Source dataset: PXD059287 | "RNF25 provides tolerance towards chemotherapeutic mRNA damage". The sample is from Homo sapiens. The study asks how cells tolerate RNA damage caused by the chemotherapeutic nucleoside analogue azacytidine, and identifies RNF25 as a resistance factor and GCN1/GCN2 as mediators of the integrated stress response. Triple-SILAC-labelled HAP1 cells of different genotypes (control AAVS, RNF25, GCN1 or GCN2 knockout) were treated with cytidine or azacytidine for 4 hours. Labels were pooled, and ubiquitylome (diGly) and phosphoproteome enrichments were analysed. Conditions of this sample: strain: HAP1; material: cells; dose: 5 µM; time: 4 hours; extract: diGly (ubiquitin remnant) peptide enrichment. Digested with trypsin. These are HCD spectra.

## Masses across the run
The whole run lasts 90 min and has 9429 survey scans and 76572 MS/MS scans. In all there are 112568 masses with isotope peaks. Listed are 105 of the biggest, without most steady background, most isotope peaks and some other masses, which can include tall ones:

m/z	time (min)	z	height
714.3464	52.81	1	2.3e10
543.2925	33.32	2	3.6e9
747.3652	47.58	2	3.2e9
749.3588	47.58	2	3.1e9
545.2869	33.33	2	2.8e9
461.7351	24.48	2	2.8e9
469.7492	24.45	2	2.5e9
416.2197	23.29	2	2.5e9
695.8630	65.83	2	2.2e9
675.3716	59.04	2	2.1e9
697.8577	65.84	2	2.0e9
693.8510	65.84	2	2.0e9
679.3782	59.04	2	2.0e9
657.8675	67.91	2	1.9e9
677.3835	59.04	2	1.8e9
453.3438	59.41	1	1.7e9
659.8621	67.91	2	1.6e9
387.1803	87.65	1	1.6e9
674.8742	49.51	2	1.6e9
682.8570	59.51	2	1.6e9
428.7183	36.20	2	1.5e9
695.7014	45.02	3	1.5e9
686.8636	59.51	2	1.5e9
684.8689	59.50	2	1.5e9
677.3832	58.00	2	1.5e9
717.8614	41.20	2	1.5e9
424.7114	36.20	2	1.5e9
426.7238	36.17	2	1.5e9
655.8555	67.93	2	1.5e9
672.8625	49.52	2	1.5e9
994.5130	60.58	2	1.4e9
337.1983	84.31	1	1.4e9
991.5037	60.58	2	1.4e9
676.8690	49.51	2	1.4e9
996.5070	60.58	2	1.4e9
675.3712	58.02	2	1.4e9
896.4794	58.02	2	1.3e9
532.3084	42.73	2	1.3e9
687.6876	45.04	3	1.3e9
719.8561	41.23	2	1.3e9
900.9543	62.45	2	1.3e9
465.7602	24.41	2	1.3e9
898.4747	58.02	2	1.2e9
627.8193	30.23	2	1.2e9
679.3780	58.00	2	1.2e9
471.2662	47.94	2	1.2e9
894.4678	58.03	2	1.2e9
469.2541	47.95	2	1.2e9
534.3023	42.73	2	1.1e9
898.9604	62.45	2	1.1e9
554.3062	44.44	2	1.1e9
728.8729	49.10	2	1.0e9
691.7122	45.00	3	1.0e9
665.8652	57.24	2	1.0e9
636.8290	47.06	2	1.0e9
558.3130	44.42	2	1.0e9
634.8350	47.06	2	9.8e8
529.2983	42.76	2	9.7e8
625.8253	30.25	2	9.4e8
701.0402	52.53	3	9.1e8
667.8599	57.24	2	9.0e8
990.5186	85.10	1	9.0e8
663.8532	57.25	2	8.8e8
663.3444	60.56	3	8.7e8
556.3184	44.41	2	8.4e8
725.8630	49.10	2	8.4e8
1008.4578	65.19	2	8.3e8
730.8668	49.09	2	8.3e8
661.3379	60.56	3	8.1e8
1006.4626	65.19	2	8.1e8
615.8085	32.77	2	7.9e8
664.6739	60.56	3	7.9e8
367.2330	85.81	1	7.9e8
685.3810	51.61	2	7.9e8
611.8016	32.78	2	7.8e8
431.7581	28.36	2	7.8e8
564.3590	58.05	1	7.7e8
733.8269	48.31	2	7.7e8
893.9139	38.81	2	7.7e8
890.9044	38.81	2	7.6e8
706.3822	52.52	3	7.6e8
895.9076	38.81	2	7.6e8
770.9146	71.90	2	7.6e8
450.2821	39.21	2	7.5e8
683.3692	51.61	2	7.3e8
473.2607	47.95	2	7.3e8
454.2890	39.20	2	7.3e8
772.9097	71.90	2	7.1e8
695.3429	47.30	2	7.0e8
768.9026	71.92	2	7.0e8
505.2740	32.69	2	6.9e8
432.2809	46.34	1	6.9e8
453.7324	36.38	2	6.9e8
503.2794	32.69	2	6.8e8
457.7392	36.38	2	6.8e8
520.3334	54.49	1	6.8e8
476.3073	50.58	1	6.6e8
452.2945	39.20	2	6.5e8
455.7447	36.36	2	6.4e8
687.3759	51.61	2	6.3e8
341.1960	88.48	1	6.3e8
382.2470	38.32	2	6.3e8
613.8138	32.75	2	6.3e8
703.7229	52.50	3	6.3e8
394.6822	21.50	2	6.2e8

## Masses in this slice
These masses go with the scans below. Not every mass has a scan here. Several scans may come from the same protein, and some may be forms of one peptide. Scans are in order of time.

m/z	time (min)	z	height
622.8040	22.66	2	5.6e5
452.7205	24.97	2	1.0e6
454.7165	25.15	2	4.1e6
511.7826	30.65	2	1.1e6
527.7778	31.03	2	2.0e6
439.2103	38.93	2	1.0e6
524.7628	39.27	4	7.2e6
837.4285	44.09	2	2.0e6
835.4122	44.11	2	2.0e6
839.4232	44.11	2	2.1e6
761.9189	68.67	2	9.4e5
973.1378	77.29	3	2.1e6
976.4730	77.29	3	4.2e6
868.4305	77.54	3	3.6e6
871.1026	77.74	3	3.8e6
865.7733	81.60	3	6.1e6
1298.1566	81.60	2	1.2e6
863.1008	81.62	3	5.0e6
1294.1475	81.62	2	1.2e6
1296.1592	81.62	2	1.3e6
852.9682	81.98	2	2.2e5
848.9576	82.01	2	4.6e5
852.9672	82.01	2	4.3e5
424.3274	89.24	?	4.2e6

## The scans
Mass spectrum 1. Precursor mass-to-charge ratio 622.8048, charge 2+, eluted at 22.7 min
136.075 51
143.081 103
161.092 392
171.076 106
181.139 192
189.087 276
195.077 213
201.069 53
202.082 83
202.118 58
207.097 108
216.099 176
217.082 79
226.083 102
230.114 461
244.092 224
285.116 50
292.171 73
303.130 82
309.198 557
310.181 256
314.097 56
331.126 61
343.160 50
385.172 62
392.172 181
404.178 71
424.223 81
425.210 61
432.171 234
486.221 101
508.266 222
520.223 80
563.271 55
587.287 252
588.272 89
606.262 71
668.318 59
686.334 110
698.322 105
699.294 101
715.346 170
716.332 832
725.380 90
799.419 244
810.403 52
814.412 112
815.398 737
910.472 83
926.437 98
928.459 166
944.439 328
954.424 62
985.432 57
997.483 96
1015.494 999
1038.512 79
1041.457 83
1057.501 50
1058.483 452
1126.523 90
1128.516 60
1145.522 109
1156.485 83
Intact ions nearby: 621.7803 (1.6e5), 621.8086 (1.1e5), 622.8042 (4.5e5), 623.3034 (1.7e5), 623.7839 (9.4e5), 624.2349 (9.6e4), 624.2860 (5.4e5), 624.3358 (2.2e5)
Identified fragments:
207.097 → y2
520.223 → y5
686.334 → y6
799.419 → y7
928.459 → y8
1015.494 → y9
230.114 → b2
725.380 → b6
1038.512 → b9
189.087 → y2-H2O
668.318 → y6-H2O
997.483 → y9-H2O
1126.523 → y10-NH3
563.271 → y10-H2O++
202.118 → a2
Assignment: TQSELR[+10.0083]PSETS
Probability correct: 99%

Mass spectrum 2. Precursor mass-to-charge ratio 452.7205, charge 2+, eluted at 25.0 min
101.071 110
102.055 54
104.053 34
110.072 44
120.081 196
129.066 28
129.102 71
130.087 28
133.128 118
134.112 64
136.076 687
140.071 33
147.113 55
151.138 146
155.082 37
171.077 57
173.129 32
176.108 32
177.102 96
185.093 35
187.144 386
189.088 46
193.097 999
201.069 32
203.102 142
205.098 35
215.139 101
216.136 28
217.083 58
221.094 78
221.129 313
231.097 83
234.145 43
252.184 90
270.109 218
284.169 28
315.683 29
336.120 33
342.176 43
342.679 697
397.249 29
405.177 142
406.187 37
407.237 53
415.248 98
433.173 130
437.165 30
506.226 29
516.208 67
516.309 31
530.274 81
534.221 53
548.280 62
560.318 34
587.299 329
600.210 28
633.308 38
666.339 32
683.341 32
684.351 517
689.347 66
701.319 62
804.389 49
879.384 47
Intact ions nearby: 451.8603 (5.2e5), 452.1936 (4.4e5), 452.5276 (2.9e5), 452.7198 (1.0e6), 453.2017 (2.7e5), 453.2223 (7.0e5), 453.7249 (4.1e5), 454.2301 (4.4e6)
Identified fragments:
151.138 → y1
252.184 → y2
415.248 → y3
530.274 → y4
587.299 → y5
684.351 → y6
342.679 → y6++
221.094 → b2
133.128 → y1-H2O
134.112 → y1-NH3
666.339 → y6-H2O
193.097 → a2
155.082 → int. PG
270.109 → int. PGD
336.120 → int. GDY
433.173 → int. YPGD
437.165 → int. GDYT
534.221 → int. PGDYT
136.076 → imm Y
Assignment: GYPGDYTK[+4.0251]
Probability correct: 99%

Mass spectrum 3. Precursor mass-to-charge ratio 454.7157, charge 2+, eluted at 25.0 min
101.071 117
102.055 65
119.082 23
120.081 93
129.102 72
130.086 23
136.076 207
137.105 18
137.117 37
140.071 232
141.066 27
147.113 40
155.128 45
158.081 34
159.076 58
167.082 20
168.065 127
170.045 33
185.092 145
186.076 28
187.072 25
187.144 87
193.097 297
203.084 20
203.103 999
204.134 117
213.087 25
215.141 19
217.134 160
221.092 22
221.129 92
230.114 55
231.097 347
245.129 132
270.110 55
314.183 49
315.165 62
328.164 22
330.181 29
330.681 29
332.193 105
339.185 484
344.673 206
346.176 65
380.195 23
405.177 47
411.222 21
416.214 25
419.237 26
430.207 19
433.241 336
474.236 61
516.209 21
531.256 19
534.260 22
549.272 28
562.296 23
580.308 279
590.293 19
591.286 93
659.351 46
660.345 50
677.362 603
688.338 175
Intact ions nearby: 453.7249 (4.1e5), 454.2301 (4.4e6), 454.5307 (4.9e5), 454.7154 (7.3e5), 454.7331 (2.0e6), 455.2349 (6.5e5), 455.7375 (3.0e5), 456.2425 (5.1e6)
Against scan 2, this peptide measures about 3.99 Da heavier. Recurring here: scan 2's b2. Moved by the same mass: scan 2's y1 to 155.128, y3 to 419.237, y4 to 534.260, y5 to 591.286, y6 to 688.338.
Identified fragments:
155.128 → y1
419.237 → y3
534.260 → y4
591.286 → y5
688.338 → y6
344.673 → y6++
221.092 → b2
137.117 → y1-H2O
203.084 → b2-H2O
193.097 → a2
136.076 → imm Y
Assignment: GYPGDYTK[+8.0142]
Probability correct: 75%

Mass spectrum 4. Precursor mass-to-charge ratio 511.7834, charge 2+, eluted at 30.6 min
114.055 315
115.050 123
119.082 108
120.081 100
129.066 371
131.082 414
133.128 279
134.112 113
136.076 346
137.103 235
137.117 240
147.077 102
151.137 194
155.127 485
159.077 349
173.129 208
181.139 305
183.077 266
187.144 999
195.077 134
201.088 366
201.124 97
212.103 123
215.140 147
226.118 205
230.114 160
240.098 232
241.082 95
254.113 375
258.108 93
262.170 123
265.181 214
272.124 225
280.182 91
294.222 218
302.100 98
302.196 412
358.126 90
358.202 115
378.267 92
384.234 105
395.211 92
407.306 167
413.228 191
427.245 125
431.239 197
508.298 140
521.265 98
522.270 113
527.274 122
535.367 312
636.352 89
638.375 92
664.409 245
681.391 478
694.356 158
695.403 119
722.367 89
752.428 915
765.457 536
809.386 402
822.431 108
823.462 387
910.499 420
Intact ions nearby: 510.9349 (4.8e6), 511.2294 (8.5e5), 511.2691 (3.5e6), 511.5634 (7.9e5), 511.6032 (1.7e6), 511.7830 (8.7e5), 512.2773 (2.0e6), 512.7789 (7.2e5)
Identified fragments:
181.139 → y1
294.222 → y2
407.306 → y3
535.367 → y4
664.409 → y5
765.457 → y6
258.108 → b2
240.098 → b2-H2O
241.082 → b2-NH3
230.114 → a2
Assignment: EQTEQILR[+6.0201]
Probability correct: 99%

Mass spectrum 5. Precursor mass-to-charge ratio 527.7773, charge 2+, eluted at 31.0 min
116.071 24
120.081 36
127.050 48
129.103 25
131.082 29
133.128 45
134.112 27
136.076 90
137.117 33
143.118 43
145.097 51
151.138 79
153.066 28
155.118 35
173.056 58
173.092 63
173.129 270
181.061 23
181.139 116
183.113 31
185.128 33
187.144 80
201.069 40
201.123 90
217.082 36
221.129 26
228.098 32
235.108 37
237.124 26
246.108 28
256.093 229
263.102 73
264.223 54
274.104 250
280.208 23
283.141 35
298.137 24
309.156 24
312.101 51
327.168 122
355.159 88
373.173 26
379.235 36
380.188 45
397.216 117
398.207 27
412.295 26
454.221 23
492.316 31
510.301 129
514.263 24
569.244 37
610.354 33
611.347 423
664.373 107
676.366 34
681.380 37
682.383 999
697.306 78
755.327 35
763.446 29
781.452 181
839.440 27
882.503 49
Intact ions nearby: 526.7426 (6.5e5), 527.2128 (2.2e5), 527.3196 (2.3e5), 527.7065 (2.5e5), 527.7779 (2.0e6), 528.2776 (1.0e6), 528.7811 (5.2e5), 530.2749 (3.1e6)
Identified fragments:
181.139 → y1
397.216 → y3
510.301 → y4
611.347 → y5
682.383 → y6
781.452 → y7
882.503 → y8
173.056 → b2
274.104 → b3
373.173 → b4
380.188 → y3-NH3
664.373 → y6-H2O
763.446 → y7-H2O
256.093 → b3-H2O
355.159 → b4-H2O
246.108 → a3
145.097 → int. AT-CO
173.092 → int. AT
173.129 → int. TV-CO
183.113 → int. TV-H2O
201.123 → int. TV
217.082 → int. DT
Assignment: GDTVATLSER[+6.0201]
Probability correct: 99%

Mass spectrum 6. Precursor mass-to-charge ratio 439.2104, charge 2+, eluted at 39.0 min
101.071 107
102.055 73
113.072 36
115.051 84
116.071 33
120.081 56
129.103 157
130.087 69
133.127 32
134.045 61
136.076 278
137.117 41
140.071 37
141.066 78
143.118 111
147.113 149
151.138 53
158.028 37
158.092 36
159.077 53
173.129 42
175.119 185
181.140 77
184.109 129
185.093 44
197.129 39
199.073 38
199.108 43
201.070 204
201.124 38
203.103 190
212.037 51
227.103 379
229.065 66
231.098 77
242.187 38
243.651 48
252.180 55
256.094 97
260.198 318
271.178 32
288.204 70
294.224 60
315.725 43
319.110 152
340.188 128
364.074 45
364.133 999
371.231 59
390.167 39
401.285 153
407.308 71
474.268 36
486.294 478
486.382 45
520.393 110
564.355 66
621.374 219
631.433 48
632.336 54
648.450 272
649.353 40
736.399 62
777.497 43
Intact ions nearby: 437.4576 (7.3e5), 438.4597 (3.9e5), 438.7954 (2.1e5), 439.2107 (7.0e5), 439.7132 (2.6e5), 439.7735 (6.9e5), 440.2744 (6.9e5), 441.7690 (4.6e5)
Identified fragments: no ion series assigned
Assignment: no confident match

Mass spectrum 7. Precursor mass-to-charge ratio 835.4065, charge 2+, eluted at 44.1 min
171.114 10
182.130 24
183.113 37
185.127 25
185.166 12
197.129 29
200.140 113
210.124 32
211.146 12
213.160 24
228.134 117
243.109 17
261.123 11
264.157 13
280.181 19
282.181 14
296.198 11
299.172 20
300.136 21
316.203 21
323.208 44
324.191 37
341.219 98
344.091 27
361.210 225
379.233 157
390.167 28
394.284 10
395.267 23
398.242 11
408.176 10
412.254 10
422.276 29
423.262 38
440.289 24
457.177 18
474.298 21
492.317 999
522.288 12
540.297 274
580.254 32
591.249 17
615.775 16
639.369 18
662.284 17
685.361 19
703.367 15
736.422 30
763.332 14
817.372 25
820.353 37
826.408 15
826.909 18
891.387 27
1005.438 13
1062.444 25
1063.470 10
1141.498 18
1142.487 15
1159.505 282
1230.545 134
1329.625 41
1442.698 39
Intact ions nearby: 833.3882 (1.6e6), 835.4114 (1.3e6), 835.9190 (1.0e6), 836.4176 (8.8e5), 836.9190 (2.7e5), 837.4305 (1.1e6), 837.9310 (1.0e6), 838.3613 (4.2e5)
Identified fragments:
591.249 → y4
662.284 → y5
763.332 → y6
820.353 → y7
891.387 → y8
1005.438 → y9
1062.444 → y10
1159.505 → y11
580.254 → y11++
1230.545 → y12
615.775 → y12++
1329.625 → y13
1442.698 → y14
228.134 → b2
341.219 → b3
440.289 → b4
1141.498 → y11-H2O
1142.487 → y11-NH3
210.124 → b2-H2O
323.208 → b3-H2O
324.191 → b3-NH3
422.276 → b4-H2O
423.262 → b4-NH3
200.140 → a2
826.408 → parent-H2O++
826.909 → parent-NH3++
243.109 → int. GNA
Assignment: QVLVAPGNAGTAC[+125.0477]SEK
Probability correct: 90%

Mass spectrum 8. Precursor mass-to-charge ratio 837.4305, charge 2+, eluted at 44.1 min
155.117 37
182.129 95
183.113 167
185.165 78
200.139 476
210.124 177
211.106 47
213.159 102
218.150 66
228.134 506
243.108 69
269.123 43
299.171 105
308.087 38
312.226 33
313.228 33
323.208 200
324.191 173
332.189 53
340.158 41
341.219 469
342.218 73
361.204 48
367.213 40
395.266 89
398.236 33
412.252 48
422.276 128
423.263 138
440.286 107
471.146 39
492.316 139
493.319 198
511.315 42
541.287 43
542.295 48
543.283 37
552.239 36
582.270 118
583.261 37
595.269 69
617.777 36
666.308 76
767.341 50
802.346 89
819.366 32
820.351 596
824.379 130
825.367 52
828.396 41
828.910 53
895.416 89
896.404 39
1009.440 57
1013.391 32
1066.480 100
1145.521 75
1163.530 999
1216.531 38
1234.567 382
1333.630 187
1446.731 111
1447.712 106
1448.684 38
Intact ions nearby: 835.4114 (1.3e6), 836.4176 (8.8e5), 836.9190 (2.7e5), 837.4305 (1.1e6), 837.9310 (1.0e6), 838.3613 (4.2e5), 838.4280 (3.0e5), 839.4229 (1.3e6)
Relative to scan 7, the neutral mass is about 4.05 Da heavier. Shared peaks include scan 7's b2, b3 and b4. Moved by the same mass, divided by the ion's charge: that scan's y8 to 895.416, y10 to 1066.480, y11 to 1163.530, y11++ to 582.270, y12 to 1234.567.
Identified fragments:
367.213 → y3
595.269 → y4
666.308 → y5
767.341 → y6
824.379 → y7
895.416 → y8
1009.440 → y9
1066.480 → y10
1163.530 → y11
582.270 → y11++
1234.567 → y12
617.777 → y12++
1333.630 → y13
1446.731 → y14
228.134 → b2
341.219 → b3
440.286 → b4
1145.521 → y11-H2O
210.124 → b2-H2O
211.106 → b2-NH3
323.208 → b3-H2O
324.191 → b3-NH3
422.276 → b4-H2O
423.263 → b4-NH3
493.319 → b5-H2O
200.139 → a2
313.228 → a3
828.910 → parent-NH3++
185.165 → int. VL-CO
213.159 → int. VL
243.108 → int. GNA
269.123 → int. PGN
312.226 → int. VLV
Assignment: QVLVAPGNAGTAC[+125.0477]SEK[+4.0251]
Probability correct: 90%

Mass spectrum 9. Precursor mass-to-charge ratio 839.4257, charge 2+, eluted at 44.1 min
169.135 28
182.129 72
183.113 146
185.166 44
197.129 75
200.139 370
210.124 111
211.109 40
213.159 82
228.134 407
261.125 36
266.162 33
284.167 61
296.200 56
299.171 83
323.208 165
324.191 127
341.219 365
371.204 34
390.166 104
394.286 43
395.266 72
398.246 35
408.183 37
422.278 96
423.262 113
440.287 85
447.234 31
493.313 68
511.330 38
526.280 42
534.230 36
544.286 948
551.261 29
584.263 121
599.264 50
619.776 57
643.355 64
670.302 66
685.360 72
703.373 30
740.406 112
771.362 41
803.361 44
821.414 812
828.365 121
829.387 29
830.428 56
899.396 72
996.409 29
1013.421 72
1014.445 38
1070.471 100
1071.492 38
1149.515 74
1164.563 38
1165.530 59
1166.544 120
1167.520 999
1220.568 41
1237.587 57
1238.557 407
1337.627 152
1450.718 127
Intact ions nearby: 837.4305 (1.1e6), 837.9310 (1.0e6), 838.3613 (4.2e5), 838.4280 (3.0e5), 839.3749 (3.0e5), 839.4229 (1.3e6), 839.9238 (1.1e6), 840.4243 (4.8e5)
Compared with scan 7, this peptide measures about 8.04 Da heavier. Recurring here: that scan's b2, b3 and b4. Moved by the same mass, divided by the ion's charge: scan 7's y10 to 1070.471, y11 to 1167.520, y11++ to 584.263, y12 to 1238.557, y14 to 1450.718.
Identified fragments:
284.167 → y2
371.204 → y3
599.264 → y4
670.302 → y5
828.365 → y7
899.396 → y8
1070.471 → y10
1167.520 → y11
584.263 → y11++
1238.557 → y12
619.776 → y12++
1337.627 → y13
1450.718 → y14
228.134 → b2
341.219 → b3
440.287 → b4
511.330 → b5
266.162 → y2-H2O
996.409 → y9-NH3
1149.515 → y11-H2O
1220.568 → y12-H2O
210.124 → b2-H2O
211.109 → b2-NH3
323.208 → b3-H2O
324.191 → b3-NH3
422.278 → b4-H2O
423.262 → b4-NH3
493.313 → b5-H2O
200.139 → a2
830.428 → parent-H2O++
185.166 → int. VL-CO
213.159 → int. VL
Assignment: QVLVAPGNAGTAC[+125.0477]SEK[+8.0142]
Probability correct: 90%

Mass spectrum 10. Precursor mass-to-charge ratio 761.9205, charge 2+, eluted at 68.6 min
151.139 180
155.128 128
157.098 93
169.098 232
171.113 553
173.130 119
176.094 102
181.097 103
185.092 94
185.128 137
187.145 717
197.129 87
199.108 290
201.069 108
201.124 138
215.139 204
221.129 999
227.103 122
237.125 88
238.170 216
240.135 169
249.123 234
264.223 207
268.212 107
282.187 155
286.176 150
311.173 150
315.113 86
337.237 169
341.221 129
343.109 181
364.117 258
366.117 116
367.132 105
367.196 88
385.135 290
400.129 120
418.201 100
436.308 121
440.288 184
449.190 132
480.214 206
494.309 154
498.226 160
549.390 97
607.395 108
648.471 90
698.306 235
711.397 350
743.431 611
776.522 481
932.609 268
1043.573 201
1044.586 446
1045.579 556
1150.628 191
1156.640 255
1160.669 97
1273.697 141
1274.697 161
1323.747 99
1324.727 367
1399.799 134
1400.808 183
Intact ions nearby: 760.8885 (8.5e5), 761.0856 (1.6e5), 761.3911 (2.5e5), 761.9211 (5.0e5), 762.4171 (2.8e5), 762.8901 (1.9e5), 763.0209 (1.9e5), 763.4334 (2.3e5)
Identified fragments:
151.139 → y1
238.170 → y2
337.237 → y3
436.308 → y4
549.390 → y5
648.471 → y6
776.522 → y8
932.609 → y10
1160.669 → y11
1274.697 → y12
711.397 → y13++
249.123 → b2
221.129 → a2
286.176 → int. VVS
341.221 → int. GAVL
400.129 → int. NC[+125.0477]G
Assignment: TFNC[+125.0477]GVGAVLVVSK[+4.0251]
Probability correct: 90%

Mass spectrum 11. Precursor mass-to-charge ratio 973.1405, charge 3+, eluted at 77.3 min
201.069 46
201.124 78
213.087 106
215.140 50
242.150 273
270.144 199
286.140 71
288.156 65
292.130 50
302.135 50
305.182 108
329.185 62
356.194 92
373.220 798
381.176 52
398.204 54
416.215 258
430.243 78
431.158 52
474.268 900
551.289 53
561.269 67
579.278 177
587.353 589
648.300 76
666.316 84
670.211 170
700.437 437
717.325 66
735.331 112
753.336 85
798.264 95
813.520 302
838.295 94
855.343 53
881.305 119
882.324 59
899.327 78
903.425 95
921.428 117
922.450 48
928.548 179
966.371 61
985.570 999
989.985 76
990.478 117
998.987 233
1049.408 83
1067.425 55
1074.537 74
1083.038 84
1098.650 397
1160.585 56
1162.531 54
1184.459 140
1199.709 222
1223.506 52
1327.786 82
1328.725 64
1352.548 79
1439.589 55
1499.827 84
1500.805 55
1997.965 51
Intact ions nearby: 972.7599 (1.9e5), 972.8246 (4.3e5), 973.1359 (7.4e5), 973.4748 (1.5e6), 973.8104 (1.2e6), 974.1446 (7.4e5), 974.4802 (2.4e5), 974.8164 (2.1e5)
Identified fragments:
373.220 → y3
474.268 → y4
587.353 → y5
700.437 → y6
813.520 → y7
928.548 → y8
985.570 → y9
1098.650 → y10
1199.709 → y11
998.987 → y18++
1083.038 → y20++
288.156 → b3
416.215 → b4
579.278 → b5
666.316 → b6
753.336 → b7
921.428 → b9
356.194 → y3-NH3
989.985 → y18-H2O++
990.478 → y18-NH3++
270.144 → b3-H2O
398.204 → b4-H2O
561.269 → b5-H2O
648.300 → b6-H2O
735.331 → b7-H2O
903.425 → b9-H2O
201.124 → int. SL
213.087 → int. PD
215.140 → int. TL
242.150 → int. LQ
286.140 → int. LGD
292.130 → int. QY
329.185 → int. SLQ
381.176 → int. PAPD
670.211 → int. PDGC[+125.0477]GD
Assignment: SSLQYSSPAPDGC[+125.0477]GDQTLGDLLLTPTR
Probability correct: 90%

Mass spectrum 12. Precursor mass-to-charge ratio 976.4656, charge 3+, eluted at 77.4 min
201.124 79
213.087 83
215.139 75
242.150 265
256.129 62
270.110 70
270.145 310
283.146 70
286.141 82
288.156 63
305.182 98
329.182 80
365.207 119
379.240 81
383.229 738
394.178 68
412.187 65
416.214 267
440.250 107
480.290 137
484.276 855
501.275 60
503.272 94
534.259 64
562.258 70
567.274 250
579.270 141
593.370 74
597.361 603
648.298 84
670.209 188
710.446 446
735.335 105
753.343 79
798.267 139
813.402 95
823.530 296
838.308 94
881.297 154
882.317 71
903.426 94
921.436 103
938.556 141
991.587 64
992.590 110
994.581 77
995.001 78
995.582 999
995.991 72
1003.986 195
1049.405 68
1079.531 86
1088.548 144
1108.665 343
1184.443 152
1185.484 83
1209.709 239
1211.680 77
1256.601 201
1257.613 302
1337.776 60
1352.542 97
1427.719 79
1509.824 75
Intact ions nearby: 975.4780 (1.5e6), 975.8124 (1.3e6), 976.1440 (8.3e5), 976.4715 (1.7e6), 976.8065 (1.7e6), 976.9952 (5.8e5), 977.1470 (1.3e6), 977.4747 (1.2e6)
Relative to scan 11, the neutral mass is about 9.98 Da heavier. The peaks in common include that scan's b3, b4, b7 and b9. Moved by the same mass, divided by the ion's charge: that scan's y11 to 1209.709, y18++ to 1003.986.
Identified fragments:
383.229 → y3
484.276 → y4
597.361 → y5
710.446 → y6
823.530 → y7
938.556 → y8
995.582 → y9
1108.665 → y10
1209.709 → y11
1337.776 → y12
1509.824 → y14
1003.986 → y18++
1256.601 → y23++
288.156 → b3
416.214 → b4
753.343 → b7
921.436 → b9
1079.531 → y20-NH3++
270.145 → b3-H2O
562.258 → b5-NH3
648.298 → b6-H2O
735.335 → b7-H2O
903.426 → b9-H2O
201.124 → int. SL
213.087 → int. PD
215.139 → int. TL
242.150 → int. LQ
256.129 → int. SPA
270.110 → int. PDG
286.141 → int. LGD
329.182 → int. SLQ
Assignment: SSLQYSSPAPDGC[+125.0477]GDQTLGDLLLTPTR[+10.0083]
Probability correct: 90%

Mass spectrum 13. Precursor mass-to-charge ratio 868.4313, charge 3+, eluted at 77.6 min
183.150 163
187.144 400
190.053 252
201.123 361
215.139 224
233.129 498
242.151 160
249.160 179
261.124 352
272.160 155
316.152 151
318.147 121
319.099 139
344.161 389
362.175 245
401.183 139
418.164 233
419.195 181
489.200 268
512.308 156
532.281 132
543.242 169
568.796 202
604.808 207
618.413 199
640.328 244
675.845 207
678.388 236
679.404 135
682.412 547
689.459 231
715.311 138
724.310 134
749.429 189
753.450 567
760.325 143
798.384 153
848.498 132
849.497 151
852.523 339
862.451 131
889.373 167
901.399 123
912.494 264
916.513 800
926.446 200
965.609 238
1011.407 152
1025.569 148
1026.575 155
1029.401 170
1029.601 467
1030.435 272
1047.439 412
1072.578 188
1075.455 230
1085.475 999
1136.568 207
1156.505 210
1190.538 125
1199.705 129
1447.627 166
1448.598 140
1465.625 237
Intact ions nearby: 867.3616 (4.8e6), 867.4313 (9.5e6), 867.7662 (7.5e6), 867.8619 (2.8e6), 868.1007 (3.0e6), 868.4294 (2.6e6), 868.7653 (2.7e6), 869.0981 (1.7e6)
Identified fragments:
678.388 → y6
749.429 → y7
912.494 → y8
1025.569 → y9
201.123 → b2
316.152 → b3
760.325 → b7
889.373 → b8
1047.439 → b10
1465.625 → b14
1447.627 → b14-H2O
1448.598 → b14-NH3
1026.575 → y9 isotope
Assignment: TVDGMQQEGTPYTGILYAGIM[+15.9949]LTK
Probability correct: 90%

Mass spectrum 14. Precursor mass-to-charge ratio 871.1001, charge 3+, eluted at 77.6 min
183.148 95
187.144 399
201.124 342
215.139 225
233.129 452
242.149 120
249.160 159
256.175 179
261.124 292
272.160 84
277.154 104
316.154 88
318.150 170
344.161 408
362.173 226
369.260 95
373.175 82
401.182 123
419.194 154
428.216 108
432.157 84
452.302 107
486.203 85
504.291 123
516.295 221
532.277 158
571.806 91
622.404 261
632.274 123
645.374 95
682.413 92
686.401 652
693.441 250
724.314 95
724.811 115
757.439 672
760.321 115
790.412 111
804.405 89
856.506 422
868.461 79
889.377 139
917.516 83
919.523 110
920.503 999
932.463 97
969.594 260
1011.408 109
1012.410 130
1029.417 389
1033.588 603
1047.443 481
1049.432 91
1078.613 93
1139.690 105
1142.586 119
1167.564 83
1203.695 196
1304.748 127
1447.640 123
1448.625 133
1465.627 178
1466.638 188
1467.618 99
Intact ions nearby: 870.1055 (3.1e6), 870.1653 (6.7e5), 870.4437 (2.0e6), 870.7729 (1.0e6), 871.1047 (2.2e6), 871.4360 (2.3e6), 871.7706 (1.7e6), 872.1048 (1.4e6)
Compared with scan 13, the neutral mass is about 8.01 Da heavier. Shared peaks include scan 13's b2, b3, b8, b10 and b14. Shifted by that mass: scan 13's y6 to 686.401, y7 to 757.439, y8 to 920.503, y9 to 1033.588.
Identified fragments:
256.175 → y2
369.260 → y3
516.295 → y4
686.401 → y6
757.439 → y7
920.503 → y8
1033.588 → y9
1203.695 → y11
1304.748 → y12
201.124 → b2
316.154 → b3
373.175 → b4
632.274 → b6
889.377 → b8
1047.443 → b10
1465.627 → b14
622.404 → y6-CH4SO
693.441 → y7-CH4SO
856.506 → y8-CH4SO
969.594 → y9-CH4SO
1139.690 → y11-CH4SO
486.203 → b5-H2O
187.144 → int. LT-CO
215.139 → int. LT
233.129 → int. PY-CO
242.149 → int. AGI
249.160 → int. LY-CO
261.124 → int. PY
272.160 → int. TGI
277.154 → int. LY
318.150 → int. GIM[+15.9949]
344.161 → int. TPY-H2O
362.173 → int. TPY
419.194 → int. GTPY
432.157 → int. DGMQ
532.277 → int. PYTGI
1466.638 → b14 isotope
Assignment: TVDGMQQEGTPYTGILYAGIM[+15.9949]LTK[+8.0142]
Probability correct: 99%

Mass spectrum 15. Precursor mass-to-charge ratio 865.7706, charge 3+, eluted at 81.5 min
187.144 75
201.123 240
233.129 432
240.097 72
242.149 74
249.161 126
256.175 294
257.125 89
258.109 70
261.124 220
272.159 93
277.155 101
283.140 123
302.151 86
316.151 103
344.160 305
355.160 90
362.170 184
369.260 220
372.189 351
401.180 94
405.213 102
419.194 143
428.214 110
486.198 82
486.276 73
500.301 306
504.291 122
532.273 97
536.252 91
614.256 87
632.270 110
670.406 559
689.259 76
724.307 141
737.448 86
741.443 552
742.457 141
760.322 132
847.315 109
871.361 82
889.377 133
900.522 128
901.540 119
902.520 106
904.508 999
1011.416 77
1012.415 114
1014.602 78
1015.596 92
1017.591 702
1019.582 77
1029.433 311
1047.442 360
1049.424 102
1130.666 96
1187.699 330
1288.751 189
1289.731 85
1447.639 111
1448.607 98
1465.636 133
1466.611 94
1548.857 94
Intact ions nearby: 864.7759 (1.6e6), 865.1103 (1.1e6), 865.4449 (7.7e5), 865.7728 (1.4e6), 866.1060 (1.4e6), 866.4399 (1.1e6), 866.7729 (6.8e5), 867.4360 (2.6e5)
Against scan 14, the neutral mass is about 15.99 Da lighter. Recurring here: that scan's b2, b3, b6, b8, b10, b14, y2 and y3. Moved by the same mass: that scan's y4 to 500.301, y6 to 670.406, y7 to 741.443, y8 to 904.508, y9 to 1017.591.
Identified fragments:
256.175 → y2
369.260 → y3
500.301 → y4
670.406 → y6
741.443 → y7
904.508 → y8
1017.591 → y9
1130.666 → y10
1187.699 → y11
1288.751 → y12
1548.857 → y14
201.123 → b2
316.151 → b3
632.270 → b6
889.377 → b8
1047.442 → b10
1465.636 → b14
355.160 → b4-H2O
486.198 → b5-H2O
614.256 → b6-H2O
871.361 → b8-H2O
1029.433 → b10-H2O
1448.607 → b14-NH3
233.129 → int. PY-CO
240.097 → int. QE-H2O
242.149 → int. AGI
249.161 → int. LY-CO
257.125 → int. QQ
258.109 → int. QE
261.124 → int. PY
272.159 → int. TGI
277.155 → int. LY
344.160 → int. TPY-H2O
362.170 → int. TPY
405.213 → int. LYAG
419.194 → int. GTPY
Assignment: TVDGMQQEGTPYTGILYAGIMLTK[+8.0142]
Probability correct: 99%

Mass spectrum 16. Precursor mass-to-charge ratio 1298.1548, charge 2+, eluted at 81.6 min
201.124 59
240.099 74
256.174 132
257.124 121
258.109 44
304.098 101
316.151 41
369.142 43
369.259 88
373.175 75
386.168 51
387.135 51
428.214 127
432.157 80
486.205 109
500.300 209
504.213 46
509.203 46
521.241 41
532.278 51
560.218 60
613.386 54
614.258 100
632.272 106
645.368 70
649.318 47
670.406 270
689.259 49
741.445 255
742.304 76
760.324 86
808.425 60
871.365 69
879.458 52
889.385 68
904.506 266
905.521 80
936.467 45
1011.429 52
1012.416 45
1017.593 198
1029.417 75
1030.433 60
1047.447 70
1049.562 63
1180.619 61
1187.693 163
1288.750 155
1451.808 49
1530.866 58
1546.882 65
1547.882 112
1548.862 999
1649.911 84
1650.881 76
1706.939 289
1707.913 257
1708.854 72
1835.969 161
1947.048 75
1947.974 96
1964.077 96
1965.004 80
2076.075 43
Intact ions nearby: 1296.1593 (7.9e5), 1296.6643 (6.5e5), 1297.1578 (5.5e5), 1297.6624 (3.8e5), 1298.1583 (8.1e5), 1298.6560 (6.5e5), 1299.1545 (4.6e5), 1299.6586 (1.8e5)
The same neutral mass as scan 15, at another charge and at about the same time. Shared peaks include scan 15's y4, y6, y7, y8, y9, y11, y12 and y14.
Identified fragments:
256.174 → y2
369.259 → y3
500.300 → y4
613.386 → y5
670.406 → y6
741.445 → y7
904.506 → y8
1017.593 → y9
1187.693 → y11
1288.750 → y12
1451.808 → y13
1548.862 → y14
1649.911 → y15
1706.939 → y16
1835.969 → y17
201.124 → b2
316.151 → b3
373.175 → b4
504.213 → b5
632.272 → b6
760.324 → b7
1047.447 → b10
1530.866 → y14-H2O
486.205 → b5-H2O
614.258 → b6-H2O
871.365 → b8-H2O
240.099 → int. QE-H2O
257.124 → int. QQ
258.109 → int. QE
304.098 → int. DGM
386.168 → int. QQE
432.157 → int. DGMQ
532.278 → int. PYTGI
Assignment: TVDGMQQEGTPYTGILYAGIMLTK[+8.0142]
Probability correct: 99%

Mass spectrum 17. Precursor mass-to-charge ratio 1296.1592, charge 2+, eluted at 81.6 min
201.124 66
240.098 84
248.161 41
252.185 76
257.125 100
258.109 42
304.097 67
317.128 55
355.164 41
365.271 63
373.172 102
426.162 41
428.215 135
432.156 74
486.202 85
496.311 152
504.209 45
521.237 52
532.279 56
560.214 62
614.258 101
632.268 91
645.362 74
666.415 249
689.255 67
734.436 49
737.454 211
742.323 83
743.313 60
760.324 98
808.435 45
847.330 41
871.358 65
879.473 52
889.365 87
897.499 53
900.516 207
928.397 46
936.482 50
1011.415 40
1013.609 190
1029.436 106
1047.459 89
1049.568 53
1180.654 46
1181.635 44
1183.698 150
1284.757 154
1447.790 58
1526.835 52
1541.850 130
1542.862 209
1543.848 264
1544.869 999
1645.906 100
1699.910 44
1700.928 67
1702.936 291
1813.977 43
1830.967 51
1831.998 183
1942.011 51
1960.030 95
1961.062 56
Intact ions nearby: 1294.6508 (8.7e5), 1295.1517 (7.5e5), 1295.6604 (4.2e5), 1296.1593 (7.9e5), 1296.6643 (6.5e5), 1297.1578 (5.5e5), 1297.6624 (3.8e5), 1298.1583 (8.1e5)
Relative to scan 15, this peptide measures about 3.99 Da lighter. Shared peaks include that scan's b2, b6, b8 and b10. Shifted by that mass: that scan's y2 to 252.185, y3 to 365.271, y4 to 496.311, y6 to 666.415, y7 to 737.454.
Identified fragments:
252.185 → y2
365.271 → y3
496.311 → y4
666.415 → y6
737.454 → y7
900.516 → y8
1013.609 → y9
1183.698 → y11
1284.757 → y12
1447.790 → y13
1544.869 → y14
1645.906 → y15
1702.936 → y16
1831.998 → y17
1960.030 → y18
201.124 → b2
373.172 → b4
504.209 → b5
632.268 → b6
760.324 → b7
889.365 → b8
1047.459 → b10
1526.835 → y14-H2O
1813.977 → y17-H2O
1942.011 → y18-H2O
355.164 → b4-H2O
486.202 → b5-H2O
614.258 → b6-H2O
742.323 → b7-H2O
743.313 → b7-NH3
871.358 → b8-H2O
928.397 → b9-H2O
1029.436 → b10-H2O
240.098 → int. QE-H2O
257.125 → int. QQ
258.109 → int. QE
304.097 → int. DGM
317.128 → int. GMQ
432.156 → int. DGMQ
532.279 → int. PYTGI
645.362 → int. PYTGIL
Assignment: TVDGMQQEGTPYTGILYAGIMLTK[+4.0251]
Probability correct: 99%

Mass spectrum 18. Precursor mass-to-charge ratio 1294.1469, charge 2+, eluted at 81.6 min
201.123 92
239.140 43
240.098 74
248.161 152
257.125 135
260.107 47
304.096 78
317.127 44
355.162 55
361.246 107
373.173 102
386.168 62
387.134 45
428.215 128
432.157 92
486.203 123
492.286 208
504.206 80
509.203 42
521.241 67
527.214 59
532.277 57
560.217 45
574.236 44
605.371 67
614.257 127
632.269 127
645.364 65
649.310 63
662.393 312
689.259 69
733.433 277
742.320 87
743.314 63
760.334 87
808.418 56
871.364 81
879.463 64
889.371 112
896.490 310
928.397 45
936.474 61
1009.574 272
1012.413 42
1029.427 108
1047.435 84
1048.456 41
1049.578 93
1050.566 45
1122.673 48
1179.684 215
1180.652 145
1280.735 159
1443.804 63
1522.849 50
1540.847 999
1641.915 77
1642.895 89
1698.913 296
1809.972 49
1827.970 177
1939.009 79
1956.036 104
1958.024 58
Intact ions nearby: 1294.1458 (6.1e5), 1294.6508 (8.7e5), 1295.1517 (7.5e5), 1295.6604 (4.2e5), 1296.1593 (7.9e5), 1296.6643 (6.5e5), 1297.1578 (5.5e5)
Relative to scan 17, the neutral mass is about 4.02 Da lighter. Shared peaks include scan 17's b2, b4, b5, b6, b7 and b8. Moved by the same mass: scan 17's y2 to 248.161, y3 to 361.246, y4 to 492.286, y6 to 662.393, y7 to 733.433.
Identified fragments:
248.161 → y2
361.246 → y3
492.286 → y4
605.371 → y5
662.393 → y6
733.433 → y7
896.490 → y8
1009.574 → y9
1122.673 → y10
1179.684 → y11
1280.735 → y12
1443.804 → y13
1540.847 → y14
1641.915 → y15
1698.913 → y16
1827.970 → y17
1956.036 → y18
201.123 → b2
373.173 → b4
504.206 → b5
632.269 → b6
760.334 → b7
889.371 → b8
1047.435 → b10
645.364 → y6-NH3
879.463 → y8-NH3
1522.849 → y14-H2O
1809.972 → y17-H2O
1939.009 → y18-NH3
355.162 → b4-H2O
486.203 → b5-H2O
614.257 → b6-H2O
742.320 → b7-H2O
743.314 → b7-NH3
871.364 → b8-H2O
928.397 → b9-H2O
1029.427 → b10-H2O
257.125 → int. QQ
260.107 → int. MQ
304.096 → int. DGM
317.127 → int. GMQ
386.168 → int. QQE
432.157 → int. DGMQ
532.277 → int. PYTGI
Assignment: TVDGMQQEGTPYTGILYAGIMLTK
Probability correct: 99%

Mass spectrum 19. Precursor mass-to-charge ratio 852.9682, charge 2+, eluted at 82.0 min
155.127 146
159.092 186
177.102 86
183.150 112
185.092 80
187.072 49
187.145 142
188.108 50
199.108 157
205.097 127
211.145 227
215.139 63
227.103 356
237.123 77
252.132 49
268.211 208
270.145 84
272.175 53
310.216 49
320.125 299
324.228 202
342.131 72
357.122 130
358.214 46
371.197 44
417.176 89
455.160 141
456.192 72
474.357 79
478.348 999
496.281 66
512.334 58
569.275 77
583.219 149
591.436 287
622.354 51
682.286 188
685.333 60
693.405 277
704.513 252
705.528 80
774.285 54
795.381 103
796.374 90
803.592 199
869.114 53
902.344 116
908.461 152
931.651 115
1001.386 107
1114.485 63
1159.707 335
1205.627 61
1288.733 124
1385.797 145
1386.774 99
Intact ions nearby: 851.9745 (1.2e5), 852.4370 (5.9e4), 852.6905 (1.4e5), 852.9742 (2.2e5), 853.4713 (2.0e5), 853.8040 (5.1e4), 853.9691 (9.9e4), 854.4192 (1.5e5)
Identified fragments:
155.127 → y1
268.211 → y2
478.348 → y4
591.436 → y5
704.513 → y6
803.592 → y7
931.651 → y8
1159.707 → y9
1288.733 → y10
1385.797 → y11
693.405 → y11++
205.097 → b2
320.125 → b3
417.176 → b4
774.285 → b6
902.344 → b7
1001.386 → b8
1114.485 → b9
177.102 → a2
183.150 → int. LP-CO
199.108 → int. PE-CO
211.145 → int. LP
227.103 → int. PE
324.228 → int. ILP
342.131 → int. DPE
357.122 → int. C[+125.0477]Q
455.160 → int. PEC[+125.0477]
456.192 → int. C[+125.0477]QV
569.275 → int. C[+125.0477]QVI
583.219 → int. PEC[+125.0477]Q
682.286 → int. PEC[+125.0477]QV
Assignment: FGDPEC[+125.0477]QVILPLLK[+8.0142]
Probability correct: 90%

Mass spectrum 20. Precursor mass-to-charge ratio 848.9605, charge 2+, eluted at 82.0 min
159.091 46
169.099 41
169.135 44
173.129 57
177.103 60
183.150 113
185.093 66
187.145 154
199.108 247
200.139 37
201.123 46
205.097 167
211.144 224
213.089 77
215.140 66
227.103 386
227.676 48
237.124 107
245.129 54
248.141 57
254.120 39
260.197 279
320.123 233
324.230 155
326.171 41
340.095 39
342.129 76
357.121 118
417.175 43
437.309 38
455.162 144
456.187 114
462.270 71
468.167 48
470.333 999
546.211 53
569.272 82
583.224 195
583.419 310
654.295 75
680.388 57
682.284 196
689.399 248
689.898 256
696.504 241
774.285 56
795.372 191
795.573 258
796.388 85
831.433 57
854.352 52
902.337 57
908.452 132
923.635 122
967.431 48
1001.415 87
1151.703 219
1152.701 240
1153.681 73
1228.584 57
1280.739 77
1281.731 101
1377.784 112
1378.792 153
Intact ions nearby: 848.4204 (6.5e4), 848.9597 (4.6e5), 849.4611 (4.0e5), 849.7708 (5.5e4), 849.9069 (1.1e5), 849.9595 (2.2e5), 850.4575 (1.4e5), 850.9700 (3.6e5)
Against scan 19, this peptide measures about 8.02 Da lighter. Recurring here: that scan's b2, b3, b4, b6 and b7. Shifted by that mass: scan 19's y2 to 260.197, y4 to 470.333, y5 to 583.419, y6 to 696.504, y7 to 795.573.
Identified fragments:
260.197 → y2
470.333 → y4
583.419 → y5
696.504 → y6
795.573 → y7
923.635 → y8
1151.703 → y9
1280.739 → y10
1377.784 → y11
689.399 → y11++
205.097 → b2
320.123 → b3
417.175 → b4
546.211 → b5
774.285 → b6
902.337 → b7
1001.415 → b8
680.388 → y11-H2O++
177.103 → a2
183.150 → int. LP-CO
185.093 → int. DP-CO
199.108 → int. PE-CO
211.144 → int. LP
213.089 → int. DP
227.103 → int. PE
324.230 → int. ILP
342.129 → int. DPE
357.121 → int. C[+125.0477]Q
455.162 → int. PEC[+125.0477]
682.284 → int. PEC[+125.0477]QV
795.372 → int. PEC[+125.0477]QVI
689.898 → y11++ isotope
1152.701 → y9 isotope
1378.792 → y11 isotope
Assignment: FGDPEC[+125.0477]QVILPLLK
Probability correct: 90%

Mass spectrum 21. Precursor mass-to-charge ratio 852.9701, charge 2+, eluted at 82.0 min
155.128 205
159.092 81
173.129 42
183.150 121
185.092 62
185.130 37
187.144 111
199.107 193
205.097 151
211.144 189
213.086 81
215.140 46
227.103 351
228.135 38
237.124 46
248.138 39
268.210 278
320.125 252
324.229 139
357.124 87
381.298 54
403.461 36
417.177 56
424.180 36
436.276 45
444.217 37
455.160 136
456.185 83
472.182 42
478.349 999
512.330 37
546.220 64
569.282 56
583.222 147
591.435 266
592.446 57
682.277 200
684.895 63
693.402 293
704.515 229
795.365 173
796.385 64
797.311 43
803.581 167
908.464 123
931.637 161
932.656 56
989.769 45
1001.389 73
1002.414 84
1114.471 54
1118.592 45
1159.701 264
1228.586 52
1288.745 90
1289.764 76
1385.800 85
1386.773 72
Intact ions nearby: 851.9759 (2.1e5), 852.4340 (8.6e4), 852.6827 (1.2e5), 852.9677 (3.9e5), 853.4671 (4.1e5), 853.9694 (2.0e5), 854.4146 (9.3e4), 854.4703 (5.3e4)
Same precursor as scan 19 and at about the same time. The peaks in common include that scan's y5, y6, y7, y8, y9, y10, y11 and y11++.
Identified fragments:
155.128 → y1
268.210 → y2
381.298 → y3
478.349 → y4
591.435 → y5
704.515 → y6
803.581 → y7
931.637 → y8
1159.701 → y9
1288.745 → y10
1385.800 → y11
693.402 → y11++
205.097 → b2
320.125 → b3
417.177 → b4
546.220 → b5
1001.389 → b8
1114.471 → b9
684.895 → y11-NH3++
183.150 → int. LP-CO
185.092 → int. DP-CO
199.107 → int. PE-CO
211.144 → int. LP
213.086 → int. DP
227.103 → int. PE
228.135 → int. QV
324.229 → int. ILP
357.124 → int. C[+125.0477]Q
455.160 → int. PEC[+125.0477]
583.222 → int. PEC[+125.0477]Q
Assignment: FGDPEC[+125.0477]QVILPLLK[+8.0142]
Probability correct: 90%

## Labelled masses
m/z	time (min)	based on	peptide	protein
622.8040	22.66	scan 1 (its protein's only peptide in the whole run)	TQSELR[+10.0083]PSETS	ZNF594 (rests on one peptide)
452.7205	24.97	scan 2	GYPGDYTK[+4.0251]	GART
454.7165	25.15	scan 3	GYPGDYTK[+8.0142] (uncertain)	GART, if the peptide is right
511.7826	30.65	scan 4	EQTEQILR[+6.0201]	GART
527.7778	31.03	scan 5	GDTVATLSER[+6.0201]	GART
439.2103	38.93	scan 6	unknown	-
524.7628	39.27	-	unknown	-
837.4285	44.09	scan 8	QVLVAPGNAGTAC[+125.0477]SEK[+4.0251]	GART
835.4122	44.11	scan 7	QVLVAPGNAGTAC[+125.0477]SEK	GART
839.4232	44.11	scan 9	QVLVAPGNAGTAC[+125.0477]SEK[+8.0142]	GART
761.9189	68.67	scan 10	TFNC[+125.0477]GVGAVLVVSK[+4.0251]	GART
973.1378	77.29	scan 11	SSLQYSSPAPDGC[+125.0477]GDQTLGDLLLTPTR	GART
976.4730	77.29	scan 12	SSLQYSSPAPDGC[+125.0477]GDQTLGDLLLTPTR[+10.0083]	GART
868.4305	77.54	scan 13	TVDGMQQEGTPYTGILYAGIM[+15.9949]LTK	GART
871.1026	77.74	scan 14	TVDGMQQEGTPYTGILYAGIM[+15.9949]LTK[+8.0142]	GART
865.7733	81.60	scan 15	TVDGMQQEGTPYTGILYAGIMLTK[+8.0142]	GART
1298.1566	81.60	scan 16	TVDGMQQEGTPYTGILYAGIMLTK[+8.0142]	GART
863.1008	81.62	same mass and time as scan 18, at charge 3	TVDGMQQEGTPYTGILYAGIMLTK	GART
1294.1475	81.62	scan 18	TVDGMQQEGTPYTGILYAGIMLTK	GART
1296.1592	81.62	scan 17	TVDGMQQEGTPYTGILYAGIMLTK[+4.0251]	GART
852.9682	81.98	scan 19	FGDPEC[+125.0477]QVILPLLK[+8.0142]	GART
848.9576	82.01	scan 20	FGDPEC[+125.0477]QVILPLLK	GART
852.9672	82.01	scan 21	FGDPEC[+125.0477]QVILPLLK[+8.0142]	GART
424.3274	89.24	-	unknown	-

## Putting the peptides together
- Scans 2, 4, 5, 7, 8, 9, 10, 11, 12, 13, 14, 15, 16, 17, 18, 19, 20 and 21: 8 peptides of Trifunctional purine biosynthetic protein adenosine-3 (GART, P22102). These scans cover residues 29-44, 258-281, 293-306, 343-350, 634-660, 730-751 and 966-975 of its 1010 residues. Scan 3 may belong here too.